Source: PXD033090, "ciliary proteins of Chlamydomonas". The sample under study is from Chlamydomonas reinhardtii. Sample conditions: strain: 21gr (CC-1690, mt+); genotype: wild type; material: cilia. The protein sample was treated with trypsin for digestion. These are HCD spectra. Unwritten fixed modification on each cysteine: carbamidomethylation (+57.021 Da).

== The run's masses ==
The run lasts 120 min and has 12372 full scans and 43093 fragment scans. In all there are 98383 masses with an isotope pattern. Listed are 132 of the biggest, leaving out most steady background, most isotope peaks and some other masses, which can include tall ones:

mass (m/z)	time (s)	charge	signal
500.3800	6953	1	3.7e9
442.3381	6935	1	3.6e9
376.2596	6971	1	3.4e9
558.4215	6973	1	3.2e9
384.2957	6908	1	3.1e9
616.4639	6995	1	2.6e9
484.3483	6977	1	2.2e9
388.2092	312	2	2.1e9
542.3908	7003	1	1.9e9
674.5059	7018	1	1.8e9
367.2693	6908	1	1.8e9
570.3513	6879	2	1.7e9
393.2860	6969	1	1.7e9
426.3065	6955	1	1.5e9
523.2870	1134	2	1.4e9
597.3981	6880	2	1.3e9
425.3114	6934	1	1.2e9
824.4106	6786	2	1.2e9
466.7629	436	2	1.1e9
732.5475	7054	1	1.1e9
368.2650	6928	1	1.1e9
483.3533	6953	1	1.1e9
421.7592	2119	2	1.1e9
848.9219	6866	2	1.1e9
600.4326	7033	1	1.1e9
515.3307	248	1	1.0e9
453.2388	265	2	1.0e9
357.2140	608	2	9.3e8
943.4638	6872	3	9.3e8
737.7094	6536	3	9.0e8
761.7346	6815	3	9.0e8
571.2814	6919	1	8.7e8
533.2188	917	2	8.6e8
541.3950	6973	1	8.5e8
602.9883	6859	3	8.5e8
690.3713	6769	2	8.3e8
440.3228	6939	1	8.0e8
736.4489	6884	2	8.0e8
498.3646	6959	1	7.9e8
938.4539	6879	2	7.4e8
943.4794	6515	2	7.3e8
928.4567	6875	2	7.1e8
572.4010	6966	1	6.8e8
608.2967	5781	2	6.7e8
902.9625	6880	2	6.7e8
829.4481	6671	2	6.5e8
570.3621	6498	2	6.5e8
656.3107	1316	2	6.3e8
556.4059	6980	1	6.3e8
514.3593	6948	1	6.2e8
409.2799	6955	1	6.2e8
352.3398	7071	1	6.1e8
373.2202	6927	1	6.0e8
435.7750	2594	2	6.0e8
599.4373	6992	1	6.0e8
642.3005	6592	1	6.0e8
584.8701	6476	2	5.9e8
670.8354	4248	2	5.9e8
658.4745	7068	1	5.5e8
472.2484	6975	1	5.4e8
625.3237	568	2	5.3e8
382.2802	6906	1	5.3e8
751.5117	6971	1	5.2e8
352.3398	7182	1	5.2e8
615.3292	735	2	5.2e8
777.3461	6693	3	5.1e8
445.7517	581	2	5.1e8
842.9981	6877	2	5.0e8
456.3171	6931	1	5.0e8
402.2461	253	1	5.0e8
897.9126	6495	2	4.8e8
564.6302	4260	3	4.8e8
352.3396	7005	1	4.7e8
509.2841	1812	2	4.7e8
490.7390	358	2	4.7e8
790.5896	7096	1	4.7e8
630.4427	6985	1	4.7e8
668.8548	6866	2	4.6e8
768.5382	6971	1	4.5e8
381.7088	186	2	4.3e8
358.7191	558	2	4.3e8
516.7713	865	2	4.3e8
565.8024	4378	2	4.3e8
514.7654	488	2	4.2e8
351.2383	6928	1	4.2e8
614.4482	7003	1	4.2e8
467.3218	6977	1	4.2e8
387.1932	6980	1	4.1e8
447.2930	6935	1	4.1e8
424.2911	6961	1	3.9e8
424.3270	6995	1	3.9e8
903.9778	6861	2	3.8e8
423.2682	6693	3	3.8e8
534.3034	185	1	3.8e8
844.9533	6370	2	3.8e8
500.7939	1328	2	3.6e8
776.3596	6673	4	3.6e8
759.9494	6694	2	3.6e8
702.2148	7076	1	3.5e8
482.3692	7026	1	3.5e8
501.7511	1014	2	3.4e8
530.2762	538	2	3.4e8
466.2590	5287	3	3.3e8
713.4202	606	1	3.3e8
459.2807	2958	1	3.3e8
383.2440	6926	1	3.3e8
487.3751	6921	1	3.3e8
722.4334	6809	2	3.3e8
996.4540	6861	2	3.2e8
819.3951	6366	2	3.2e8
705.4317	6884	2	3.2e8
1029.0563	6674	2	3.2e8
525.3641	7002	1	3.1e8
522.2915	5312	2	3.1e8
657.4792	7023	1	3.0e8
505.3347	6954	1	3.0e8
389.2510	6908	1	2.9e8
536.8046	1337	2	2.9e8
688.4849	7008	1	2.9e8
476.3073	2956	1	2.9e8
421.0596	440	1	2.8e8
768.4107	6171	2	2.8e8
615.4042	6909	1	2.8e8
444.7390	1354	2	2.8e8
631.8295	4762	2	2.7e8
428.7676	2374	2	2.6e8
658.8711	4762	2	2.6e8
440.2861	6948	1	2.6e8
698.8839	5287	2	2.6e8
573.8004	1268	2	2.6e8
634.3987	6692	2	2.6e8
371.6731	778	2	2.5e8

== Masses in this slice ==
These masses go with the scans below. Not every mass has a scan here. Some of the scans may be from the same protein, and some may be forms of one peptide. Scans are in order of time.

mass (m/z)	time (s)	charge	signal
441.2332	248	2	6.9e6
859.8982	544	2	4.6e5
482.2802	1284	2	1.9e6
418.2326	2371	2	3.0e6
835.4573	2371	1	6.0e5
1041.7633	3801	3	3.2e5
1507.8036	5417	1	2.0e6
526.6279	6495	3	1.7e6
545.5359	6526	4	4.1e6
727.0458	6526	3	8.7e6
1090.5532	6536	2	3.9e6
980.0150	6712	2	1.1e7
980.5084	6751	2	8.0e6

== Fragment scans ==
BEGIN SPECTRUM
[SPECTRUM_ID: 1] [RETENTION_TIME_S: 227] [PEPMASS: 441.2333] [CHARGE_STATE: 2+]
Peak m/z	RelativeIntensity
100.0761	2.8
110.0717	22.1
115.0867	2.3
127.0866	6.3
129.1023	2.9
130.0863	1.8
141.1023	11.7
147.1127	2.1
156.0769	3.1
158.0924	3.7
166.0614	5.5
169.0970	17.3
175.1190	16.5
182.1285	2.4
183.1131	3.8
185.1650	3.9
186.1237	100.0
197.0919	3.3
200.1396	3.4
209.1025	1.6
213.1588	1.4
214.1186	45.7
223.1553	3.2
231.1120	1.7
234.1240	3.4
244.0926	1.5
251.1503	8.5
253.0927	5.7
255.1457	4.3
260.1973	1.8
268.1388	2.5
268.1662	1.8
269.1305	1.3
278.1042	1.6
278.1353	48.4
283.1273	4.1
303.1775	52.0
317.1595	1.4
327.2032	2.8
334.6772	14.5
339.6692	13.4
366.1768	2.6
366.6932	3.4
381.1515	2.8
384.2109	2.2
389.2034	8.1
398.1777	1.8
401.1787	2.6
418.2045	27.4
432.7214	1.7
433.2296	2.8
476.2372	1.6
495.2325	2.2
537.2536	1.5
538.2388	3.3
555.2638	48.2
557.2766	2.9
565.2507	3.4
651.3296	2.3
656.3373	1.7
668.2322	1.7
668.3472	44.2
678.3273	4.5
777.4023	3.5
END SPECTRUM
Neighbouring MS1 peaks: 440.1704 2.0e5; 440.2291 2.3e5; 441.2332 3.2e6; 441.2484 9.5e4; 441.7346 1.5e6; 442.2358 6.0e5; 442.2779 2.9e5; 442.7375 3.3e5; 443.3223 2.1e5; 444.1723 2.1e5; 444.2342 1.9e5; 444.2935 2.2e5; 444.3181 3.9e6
Proposed sequence: NVIHDGAR, probability 99%
Assigned peaks: 175.1190 (y1); 303.1775 (y3); 418.2045 (y4); 555.2638 (y5); 278.1353 (y5^2+); 668.3472 (y6); 334.6772 (y6^2+); 384.2109 (y7^2+); 214.1186 (b2); 327.2032 (b3); 158.0924 (y1-17); 401.1787 (y4-17); 537.2536 (y5-18); 538.2388 (y5-17); 269.1305 (y5-18^2+); 197.0919 (b2-17); 186.1237 (a2); 432.7214 (precursor-17^2+); 185.1650 (internal VI-28); 213.1588 (internal VI); 223.1553 (internal IH-28); 244.0926 (internal DGA); 251.1503 (internal IH); 253.0927 (internal HD); 366.1768 (internal IHD); 381.1515 (internal HDGA); 110.0717 (immonium H)

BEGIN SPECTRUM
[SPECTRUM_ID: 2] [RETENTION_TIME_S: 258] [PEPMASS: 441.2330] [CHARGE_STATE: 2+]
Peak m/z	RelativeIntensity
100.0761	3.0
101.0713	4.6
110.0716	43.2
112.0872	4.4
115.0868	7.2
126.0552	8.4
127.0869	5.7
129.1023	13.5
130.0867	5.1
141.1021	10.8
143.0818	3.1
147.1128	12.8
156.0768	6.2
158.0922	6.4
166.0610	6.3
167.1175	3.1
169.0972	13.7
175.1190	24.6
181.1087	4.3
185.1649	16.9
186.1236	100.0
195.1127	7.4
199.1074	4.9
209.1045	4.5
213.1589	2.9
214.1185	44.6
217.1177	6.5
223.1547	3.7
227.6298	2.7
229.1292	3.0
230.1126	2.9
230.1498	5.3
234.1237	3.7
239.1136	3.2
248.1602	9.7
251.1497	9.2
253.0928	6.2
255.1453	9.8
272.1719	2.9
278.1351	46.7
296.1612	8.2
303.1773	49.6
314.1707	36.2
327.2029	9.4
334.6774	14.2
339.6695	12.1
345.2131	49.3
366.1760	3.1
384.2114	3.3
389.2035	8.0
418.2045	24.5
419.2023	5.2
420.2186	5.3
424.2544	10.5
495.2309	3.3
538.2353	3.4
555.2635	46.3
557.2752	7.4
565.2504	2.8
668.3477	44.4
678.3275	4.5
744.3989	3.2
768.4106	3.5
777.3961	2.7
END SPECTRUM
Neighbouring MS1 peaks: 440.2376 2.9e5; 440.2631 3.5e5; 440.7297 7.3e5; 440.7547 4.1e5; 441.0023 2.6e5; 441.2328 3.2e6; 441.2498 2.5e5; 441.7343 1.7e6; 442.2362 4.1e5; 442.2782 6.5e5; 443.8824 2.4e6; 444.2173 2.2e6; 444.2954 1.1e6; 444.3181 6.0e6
Same precursor as scan 1. Shared peaks include that scan's y1, y3, y4, y5, y5^2+, y6, y6^2+ and y7^2+.
Proposed sequence: NVIHDGAR, probability 99%
Assigned peaks: 175.1190 (y1); 303.1773 (y3); 418.2045 (y4); 555.2635 (y5); 278.1351 (y5^2+); 668.3477 (y6); 334.6774 (y6^2+); 384.2114 (y7^2+); 214.1185 (b2); 327.2029 (b3); 158.0922 (y1-17); 229.1292 (y2-17); 538.2353 (y5-17); 186.1236 (a2); 185.1649 (internal VI-28); 213.1589 (internal VI); 223.1547 (internal IH-28); 251.1497 (internal IH); 253.0928 (internal HD); 366.1760 (internal IHD); 110.0716 (immonium H); 112.0872 (immonium R-17)

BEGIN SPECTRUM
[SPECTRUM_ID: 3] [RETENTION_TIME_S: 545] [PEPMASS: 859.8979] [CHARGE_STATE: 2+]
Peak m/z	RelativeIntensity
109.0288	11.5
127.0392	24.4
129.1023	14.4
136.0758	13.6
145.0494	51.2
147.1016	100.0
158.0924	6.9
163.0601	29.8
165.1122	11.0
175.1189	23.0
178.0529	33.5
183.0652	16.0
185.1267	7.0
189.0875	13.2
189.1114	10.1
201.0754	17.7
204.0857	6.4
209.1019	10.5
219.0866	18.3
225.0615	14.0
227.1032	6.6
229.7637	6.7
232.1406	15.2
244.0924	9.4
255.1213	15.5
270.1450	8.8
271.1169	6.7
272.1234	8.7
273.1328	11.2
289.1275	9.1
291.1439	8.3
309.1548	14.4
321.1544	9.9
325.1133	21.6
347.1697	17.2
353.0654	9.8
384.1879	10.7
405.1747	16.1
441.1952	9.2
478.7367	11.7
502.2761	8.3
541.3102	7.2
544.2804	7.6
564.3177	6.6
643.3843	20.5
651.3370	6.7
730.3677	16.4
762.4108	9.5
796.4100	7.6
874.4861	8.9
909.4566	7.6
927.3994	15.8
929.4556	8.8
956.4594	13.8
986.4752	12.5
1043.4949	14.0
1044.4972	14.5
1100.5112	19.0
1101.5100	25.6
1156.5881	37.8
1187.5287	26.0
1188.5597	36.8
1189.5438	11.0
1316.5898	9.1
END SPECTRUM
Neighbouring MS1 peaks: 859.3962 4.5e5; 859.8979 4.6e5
Proposed sequence: TSVDGASGGGAGGGGGAGGGVGR isolated at M+1, probability 90%
Assigned peaks: 175.1189 (y1); 232.1406 (y2); 502.2761 (y6); 929.4556 (y13); 986.4752 (y14); 1043.4949 (y15); 1100.5112 (y16); 189.0875 (b2); 158.0924 (y1-17); 270.1450 (b3-18); 1044.4972 (y15 isotope); 1101.5100 (y16 isotope)

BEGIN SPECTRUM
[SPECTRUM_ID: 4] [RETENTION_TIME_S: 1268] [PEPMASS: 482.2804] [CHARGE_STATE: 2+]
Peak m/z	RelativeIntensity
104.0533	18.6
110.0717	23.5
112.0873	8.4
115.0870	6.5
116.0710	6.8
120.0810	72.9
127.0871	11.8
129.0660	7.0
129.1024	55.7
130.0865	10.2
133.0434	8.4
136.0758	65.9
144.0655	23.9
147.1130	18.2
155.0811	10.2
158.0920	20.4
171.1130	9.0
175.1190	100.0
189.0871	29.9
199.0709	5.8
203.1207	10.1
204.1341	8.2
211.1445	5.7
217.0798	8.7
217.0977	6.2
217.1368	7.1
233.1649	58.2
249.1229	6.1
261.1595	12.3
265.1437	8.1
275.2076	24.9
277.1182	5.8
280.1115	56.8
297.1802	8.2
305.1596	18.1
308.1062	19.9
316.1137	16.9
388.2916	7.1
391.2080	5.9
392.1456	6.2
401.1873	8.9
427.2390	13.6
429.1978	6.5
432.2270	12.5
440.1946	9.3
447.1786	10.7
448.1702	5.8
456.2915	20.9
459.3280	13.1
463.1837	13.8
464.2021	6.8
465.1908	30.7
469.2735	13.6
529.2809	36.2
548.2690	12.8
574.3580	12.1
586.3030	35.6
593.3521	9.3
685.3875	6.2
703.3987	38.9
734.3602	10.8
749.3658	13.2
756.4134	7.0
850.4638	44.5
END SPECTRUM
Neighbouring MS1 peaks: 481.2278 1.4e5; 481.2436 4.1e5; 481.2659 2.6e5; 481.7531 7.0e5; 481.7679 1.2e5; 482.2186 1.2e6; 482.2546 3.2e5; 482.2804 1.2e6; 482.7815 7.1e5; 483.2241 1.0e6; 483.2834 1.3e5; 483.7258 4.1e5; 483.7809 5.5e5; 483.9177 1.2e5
Proposed sequence: IFEDAIKK, probability 99%
Assigned peaks: 147.1130 (y1); 275.2076 (y2); 388.2916 (y3); 459.3280 (y4); 574.3580 (y5); 703.3987 (y6); 850.4638 (y7); 261.1595 (b2); 129.1024 (y1-18); 130.0865 (y1-17); 685.3875 (y6-18); 233.1649 (a2); 316.1137 (internal EDA); 392.1456 (internal FED); 429.1978 (internal EDAI); 463.1837 (internal FEDA); 120.0810 (immonium F)
Probably mixed in: DTYGPPMGK (2+), giving 204.1341 (y2); 217.0798 (b2); 432.2270 (y4); 529.2809 (y5); 586.3030 (y6); 749.3658 (y7)

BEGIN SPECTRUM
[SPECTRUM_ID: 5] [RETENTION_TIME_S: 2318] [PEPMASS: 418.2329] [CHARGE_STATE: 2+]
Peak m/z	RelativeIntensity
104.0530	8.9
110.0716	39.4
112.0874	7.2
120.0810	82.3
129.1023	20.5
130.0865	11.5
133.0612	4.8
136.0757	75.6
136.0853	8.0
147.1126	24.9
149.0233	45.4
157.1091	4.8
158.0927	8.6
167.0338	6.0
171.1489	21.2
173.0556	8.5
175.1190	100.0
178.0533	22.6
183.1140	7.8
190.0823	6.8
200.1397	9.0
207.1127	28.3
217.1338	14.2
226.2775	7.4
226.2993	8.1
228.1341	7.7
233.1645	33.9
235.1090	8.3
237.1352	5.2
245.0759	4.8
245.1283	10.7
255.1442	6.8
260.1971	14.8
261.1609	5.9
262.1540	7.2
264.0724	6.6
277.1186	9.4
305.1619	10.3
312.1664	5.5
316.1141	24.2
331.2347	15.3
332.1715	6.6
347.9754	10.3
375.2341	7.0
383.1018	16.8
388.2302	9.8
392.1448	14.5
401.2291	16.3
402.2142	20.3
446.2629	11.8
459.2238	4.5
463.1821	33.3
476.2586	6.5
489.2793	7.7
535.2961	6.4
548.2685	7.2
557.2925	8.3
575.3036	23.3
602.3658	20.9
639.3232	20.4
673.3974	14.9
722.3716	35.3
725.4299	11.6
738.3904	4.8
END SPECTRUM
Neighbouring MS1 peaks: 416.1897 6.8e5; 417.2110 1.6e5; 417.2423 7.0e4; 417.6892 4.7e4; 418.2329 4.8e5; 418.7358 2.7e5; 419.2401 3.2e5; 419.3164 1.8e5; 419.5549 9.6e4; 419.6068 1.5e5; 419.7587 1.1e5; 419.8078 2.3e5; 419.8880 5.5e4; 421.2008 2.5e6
Against scan 4, this peptide measures about 128.10 Da lighter. Shared peaks include scan 4's b2 and y1. Shifted by that mass: scan 4's y3 to 260.1971 (y2 here), y4 to 331.2347 (y3 here), y5 to 446.2629 (y4 here), y6 to 575.3036 (y5 here), y7 to 722.3716 (y6 here).
Proposed sequence: IFEDAIK, probability 99%
Assigned peaks: 147.1126 (y1); 260.1971 (y2); 331.2347 (y3); 446.2629 (y4); 575.3036 (y5); 722.3716 (y6); 261.1609 (b2); 129.1023 (y1-18); 130.0865 (y1-17); 557.2925 (y5-18); 233.1645 (a2); 316.1141 (internal EDA); 392.1448 (internal FED); 463.1821 (internal FEDA); 120.0810 (immonium F)

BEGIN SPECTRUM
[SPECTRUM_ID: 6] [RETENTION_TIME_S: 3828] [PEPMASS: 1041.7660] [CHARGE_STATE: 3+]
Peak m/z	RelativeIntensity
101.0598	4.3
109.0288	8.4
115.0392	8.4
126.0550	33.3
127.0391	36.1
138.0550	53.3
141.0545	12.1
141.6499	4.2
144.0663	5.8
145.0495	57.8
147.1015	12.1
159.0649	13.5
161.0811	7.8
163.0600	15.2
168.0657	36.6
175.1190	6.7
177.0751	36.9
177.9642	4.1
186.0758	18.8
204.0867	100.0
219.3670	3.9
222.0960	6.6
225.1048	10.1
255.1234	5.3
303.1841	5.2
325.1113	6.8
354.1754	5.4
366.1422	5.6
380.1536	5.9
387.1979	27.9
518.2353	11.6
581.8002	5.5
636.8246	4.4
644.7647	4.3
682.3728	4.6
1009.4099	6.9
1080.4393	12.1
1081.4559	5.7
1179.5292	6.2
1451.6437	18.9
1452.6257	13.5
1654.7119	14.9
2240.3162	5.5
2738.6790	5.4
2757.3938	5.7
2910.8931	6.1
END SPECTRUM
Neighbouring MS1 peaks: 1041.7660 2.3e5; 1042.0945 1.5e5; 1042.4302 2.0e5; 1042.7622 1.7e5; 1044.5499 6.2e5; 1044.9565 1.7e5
Proposed sequence: unknown

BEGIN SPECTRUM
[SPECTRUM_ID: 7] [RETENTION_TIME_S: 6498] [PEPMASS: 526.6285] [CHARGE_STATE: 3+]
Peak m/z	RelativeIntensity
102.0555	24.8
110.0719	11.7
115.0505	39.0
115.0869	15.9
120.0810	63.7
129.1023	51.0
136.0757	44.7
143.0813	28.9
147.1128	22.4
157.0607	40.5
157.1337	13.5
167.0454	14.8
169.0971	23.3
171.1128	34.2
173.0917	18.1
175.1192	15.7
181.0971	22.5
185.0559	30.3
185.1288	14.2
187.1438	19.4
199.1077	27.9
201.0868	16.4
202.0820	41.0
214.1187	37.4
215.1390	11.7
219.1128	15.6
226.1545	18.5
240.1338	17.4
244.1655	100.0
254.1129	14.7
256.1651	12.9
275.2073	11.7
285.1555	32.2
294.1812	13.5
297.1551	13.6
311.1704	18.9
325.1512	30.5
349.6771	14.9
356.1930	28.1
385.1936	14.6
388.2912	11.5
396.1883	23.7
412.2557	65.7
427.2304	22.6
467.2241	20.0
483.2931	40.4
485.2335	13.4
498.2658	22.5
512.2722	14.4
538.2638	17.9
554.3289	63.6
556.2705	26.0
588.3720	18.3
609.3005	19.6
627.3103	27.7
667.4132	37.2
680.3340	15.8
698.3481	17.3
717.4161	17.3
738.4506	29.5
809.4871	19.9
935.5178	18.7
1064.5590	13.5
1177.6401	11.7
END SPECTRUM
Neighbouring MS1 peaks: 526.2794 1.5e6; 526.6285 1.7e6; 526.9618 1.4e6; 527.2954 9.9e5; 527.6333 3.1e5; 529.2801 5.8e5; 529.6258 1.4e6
Proposed sequence: AAAAAAAAVAAAPPAGTVR, probability 45%
Assigned peaks: 175.1192 (y1); 143.0813 (b2); 214.1187 (b3); 285.1555 (b4); 356.1930 (b5); 427.2304 (b6); 498.2658 (b7); 115.0869 (a2)
Probably mixed in: SNPTLEAFEAELKK (3+), giving 147.1128 (y1); 202.0820 (b2); 275.2073 (y2); 388.2912 (y3); 588.3720 (y5); 717.4161 (y6); 935.5178 (y8); 1064.5590 (y9); 1177.6401 (y10)

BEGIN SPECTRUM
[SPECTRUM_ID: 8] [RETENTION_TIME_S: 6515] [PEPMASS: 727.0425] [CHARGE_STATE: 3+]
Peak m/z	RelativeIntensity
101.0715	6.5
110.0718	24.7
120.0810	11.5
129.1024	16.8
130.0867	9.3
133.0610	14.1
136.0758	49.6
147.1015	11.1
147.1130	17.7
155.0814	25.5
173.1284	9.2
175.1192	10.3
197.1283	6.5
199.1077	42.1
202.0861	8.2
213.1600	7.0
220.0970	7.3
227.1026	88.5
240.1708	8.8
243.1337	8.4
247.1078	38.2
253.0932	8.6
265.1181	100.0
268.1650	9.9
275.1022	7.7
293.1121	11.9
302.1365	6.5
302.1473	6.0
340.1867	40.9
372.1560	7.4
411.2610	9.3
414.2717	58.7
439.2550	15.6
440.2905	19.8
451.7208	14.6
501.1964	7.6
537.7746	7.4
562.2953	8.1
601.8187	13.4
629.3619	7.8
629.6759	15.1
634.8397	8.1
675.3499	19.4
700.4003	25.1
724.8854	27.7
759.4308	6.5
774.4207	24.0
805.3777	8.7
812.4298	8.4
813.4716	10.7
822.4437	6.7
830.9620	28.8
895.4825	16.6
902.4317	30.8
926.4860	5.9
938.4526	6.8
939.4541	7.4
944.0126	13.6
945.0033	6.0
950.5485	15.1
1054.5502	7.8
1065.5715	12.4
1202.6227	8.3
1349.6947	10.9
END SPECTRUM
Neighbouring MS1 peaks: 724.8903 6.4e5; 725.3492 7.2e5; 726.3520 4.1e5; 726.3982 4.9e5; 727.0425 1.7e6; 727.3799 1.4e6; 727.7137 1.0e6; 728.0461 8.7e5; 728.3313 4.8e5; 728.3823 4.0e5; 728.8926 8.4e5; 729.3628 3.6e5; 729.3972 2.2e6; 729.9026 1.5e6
Proposed sequence: EYPELVVFHDHIASQPGIK, probability 99%
Assigned peaks: 147.1130 (y1); 414.2717 (y4); 629.3619 (y6); 700.4003 (y7); 950.5485 (y9); 1065.5715 (y10); 1202.6227 (y11); 601.8187 (y11^2+); 1349.6947 (y12); 675.3499 (y12^2+); 724.8854 (y13^2+); 774.4207 (y14^2+); 830.9620 (y15^2+); 895.4825 (y16^2+); 944.0126 (y17^2+); 629.6759 (y17^3+); 293.1121 (b2); 129.1024 (y1-18); 130.0867 (y1-17); 822.4437 (y15-17^2+); 275.1022 (b2-18); 372.1560 (b3-18); 501.1964 (b4-18); 265.1181 (a2); 155.0814 (internal PG); 199.1077 (internal PE-28); 213.1600 (internal LV); 227.1026 (internal PE); 243.1337 (internal EL); 253.0932 (internal HD); 268.1650 (internal PGI); 340.1867 (internal PEL); 439.2550 (internal PELV); 101.0715 (immonium Q); 110.0718 (immonium H); 120.0810 (immonium F); 136.0758 (immonium Y)

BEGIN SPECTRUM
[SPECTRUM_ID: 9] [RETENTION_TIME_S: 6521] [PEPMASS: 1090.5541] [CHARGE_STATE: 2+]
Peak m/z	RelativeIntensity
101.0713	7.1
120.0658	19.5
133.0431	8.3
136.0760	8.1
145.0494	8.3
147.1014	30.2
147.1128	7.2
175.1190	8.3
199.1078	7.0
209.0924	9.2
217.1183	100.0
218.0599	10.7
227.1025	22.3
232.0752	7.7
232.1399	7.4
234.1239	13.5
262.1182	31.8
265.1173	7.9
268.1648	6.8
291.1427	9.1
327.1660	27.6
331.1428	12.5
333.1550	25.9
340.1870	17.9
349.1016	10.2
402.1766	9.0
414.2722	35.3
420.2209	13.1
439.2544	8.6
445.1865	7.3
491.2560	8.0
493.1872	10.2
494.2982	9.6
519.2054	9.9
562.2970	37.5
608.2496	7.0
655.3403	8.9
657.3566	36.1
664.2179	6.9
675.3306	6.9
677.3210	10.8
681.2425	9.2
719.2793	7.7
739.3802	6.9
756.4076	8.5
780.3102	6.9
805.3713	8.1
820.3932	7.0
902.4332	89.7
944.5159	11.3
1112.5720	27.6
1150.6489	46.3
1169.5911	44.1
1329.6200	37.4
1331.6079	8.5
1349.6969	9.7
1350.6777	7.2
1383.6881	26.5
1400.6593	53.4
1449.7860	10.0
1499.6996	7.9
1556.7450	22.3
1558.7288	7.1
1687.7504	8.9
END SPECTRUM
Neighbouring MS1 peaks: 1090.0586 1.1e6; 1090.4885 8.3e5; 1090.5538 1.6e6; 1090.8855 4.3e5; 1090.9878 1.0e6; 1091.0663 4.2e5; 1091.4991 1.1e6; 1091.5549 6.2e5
Proposed sequence: PGATAGAAGAAPAASARPSWLGDR isolated at M+1, probability 15%; EYPELVVFHDHIASQ[+0.9840]PGIK, probability 10%
Different peptides fit this precursor.
Assigned peaks (best match): 175.1190 (y1); 1383.6881 (y13); 327.1660 (b4); 1349.6969 (b17)

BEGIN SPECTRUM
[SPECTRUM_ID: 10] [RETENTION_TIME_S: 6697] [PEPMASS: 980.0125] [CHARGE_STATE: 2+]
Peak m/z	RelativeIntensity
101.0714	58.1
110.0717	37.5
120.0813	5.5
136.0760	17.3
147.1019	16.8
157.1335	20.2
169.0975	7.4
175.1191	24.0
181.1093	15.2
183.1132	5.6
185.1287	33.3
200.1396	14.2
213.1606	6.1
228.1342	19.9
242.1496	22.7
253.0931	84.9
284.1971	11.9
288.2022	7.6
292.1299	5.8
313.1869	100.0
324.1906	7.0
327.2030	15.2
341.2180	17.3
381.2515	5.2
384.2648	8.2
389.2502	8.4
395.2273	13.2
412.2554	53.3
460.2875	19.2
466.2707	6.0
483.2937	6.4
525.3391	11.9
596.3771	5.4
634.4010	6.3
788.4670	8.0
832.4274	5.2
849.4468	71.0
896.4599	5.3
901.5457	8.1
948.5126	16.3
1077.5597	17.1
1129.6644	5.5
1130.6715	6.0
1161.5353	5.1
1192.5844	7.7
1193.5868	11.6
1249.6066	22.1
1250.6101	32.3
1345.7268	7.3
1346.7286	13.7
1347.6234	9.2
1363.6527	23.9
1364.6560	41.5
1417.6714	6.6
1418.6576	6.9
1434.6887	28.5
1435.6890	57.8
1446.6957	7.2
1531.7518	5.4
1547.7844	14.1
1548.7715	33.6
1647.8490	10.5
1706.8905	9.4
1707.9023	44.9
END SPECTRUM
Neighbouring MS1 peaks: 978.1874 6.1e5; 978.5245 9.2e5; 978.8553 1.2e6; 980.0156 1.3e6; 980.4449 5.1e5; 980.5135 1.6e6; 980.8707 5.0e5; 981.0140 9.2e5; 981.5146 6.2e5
Proposed sequence: ALQVLANGDEVPYEATLR, probability 99%
Assigned peaks: 175.1191 (y1); 288.2022 (y2); 389.2502 (y3); 460.2875 (y4); 849.4468 (y7); 948.5126 (y8); 1077.5597 (y9); 1192.5844 (y10); 1249.6066 (y11); 1363.6527 (y12); 1434.6887 (y13); 1547.7844 (y14); 185.1287 (b2); 313.1869 (b3); 412.2554 (b4); 525.3391 (b5); 596.3771 (b6); 832.4274 (y7-17); 1417.6714 (y13-17); 395.2273 (b4-17); 157.1335 (a2); 200.1396 (internal QV-28); 213.1606 (internal VL); 228.1342 (internal QV); 242.1496 (internal LQ); 284.1971 (internal VLA); 341.2180 (internal LQV); 101.0714 (immonium Q); 136.0760 (immonium Y); 1250.6101 (y11 isotope)

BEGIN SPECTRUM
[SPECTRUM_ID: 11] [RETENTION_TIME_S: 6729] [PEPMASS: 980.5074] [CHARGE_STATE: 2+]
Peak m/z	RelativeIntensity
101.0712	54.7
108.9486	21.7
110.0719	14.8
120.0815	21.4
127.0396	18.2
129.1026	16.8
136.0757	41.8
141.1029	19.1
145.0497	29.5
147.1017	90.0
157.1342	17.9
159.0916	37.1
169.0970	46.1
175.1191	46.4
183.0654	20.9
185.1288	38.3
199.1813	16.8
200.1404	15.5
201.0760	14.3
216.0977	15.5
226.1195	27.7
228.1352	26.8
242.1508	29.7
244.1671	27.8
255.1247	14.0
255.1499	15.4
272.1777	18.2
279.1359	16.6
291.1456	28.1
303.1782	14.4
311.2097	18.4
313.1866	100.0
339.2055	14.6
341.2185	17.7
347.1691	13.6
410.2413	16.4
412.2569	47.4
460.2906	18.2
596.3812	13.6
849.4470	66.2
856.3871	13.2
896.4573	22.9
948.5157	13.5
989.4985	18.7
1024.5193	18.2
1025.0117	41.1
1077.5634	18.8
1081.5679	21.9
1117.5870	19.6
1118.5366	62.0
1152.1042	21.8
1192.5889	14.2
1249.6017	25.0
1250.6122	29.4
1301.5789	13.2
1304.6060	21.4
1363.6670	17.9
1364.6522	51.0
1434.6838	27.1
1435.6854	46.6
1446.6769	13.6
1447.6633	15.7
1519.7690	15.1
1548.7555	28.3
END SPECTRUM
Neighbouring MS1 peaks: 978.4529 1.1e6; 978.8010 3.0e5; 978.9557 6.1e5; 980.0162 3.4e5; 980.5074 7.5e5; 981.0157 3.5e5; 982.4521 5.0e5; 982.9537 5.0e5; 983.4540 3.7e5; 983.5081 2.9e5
Compared with scan 10, the neutral mass is about 0.99 Da heavier. The peaks in common include scan 10's b6, y1, y4, y7, y8, y9, y10 and y11. Moved by the same mass: that scan's y12 to 1364.6522, y13 to 1435.6854, y14 to 1548.7555.
Proposed sequence: ALQVLAN[+0.9840]GDEVPYEATLR, probability 98%
Assigned peaks: 175.1191 (y1); 460.2906 (y4); 849.4470 (y7); 948.5157 (y8); 1077.5634 (y9); 1192.5889 (y10); 1249.6017 (y11); 1364.6522 (y12); 1435.6854 (y13); 1548.7555 (y14); 185.1288 (b2); 313.1866 (b3); 412.2569 (b4); 596.3812 (b6); 157.1342 (a2); 341.2185 (internal LQV); 101.0712 (immonium Q); 136.0757 (immonium Y); 1250.6122 (y11 isotope)

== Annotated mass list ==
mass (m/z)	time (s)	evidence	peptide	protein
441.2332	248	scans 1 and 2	NVIHDGAR	Uncharacterized protein (A0A2K3DTN6)
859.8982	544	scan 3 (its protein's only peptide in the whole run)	TSVDGASGGGAGGGGGAGGGVGR isolated at M+1	non-specific serine/threonine protein kinase (A0A2K3E2S1) (rests on one peptide)
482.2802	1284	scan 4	IFEDAIKK	glutathione transferase (A0A2K3CRU8)
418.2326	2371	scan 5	IFEDAIK	glutathione transferase (A0A2K3CRU8)
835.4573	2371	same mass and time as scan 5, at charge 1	IFEDAIK	glutathione transferase (A0A2K3CRU8)
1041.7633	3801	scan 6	unlabelled	-
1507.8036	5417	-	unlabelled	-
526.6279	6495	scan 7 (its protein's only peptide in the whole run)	AAAAAAAAVAAAPPAGTVR (only a guess)	non-specific serine/threonine protein kinase (A0A2K3D6M8), if the peptide is right (rests on one peptide)
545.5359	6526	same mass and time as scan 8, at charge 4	EYPELVVFHDHIASQPGIK	glutathione transferase (A0A2K3CRU8)
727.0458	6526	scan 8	EYPELVVFHDHIASQPGIK	glutathione transferase (A0A2K3CRU8)
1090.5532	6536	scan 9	PGATAGAAGAAPAASARPSWLGDR isolated at M+1 (only a guess)	-
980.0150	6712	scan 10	ALQVLANGDEVPYEATLR	Uncharacterized protein (A0A2K3DTN6)
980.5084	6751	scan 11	ALQVLAN[+0.9840]GDEVPYEATLR	Uncharacterized protein (A0A2K3DTN6)

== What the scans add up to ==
- Scans 1, 2, 10 and 11: 2 peptides of Uncharacterized protein (CHLRE_04g216203v5, A0A2K3DTN6). These scans cover residues 36-61 of its 87 residues.
- Scans 4, 5 and 8: 3 peptides of glutathione transferase (CHLRE_17g742300v5, A0A2K3CRU8). These scans cover residues 175-201 of its 219 residues.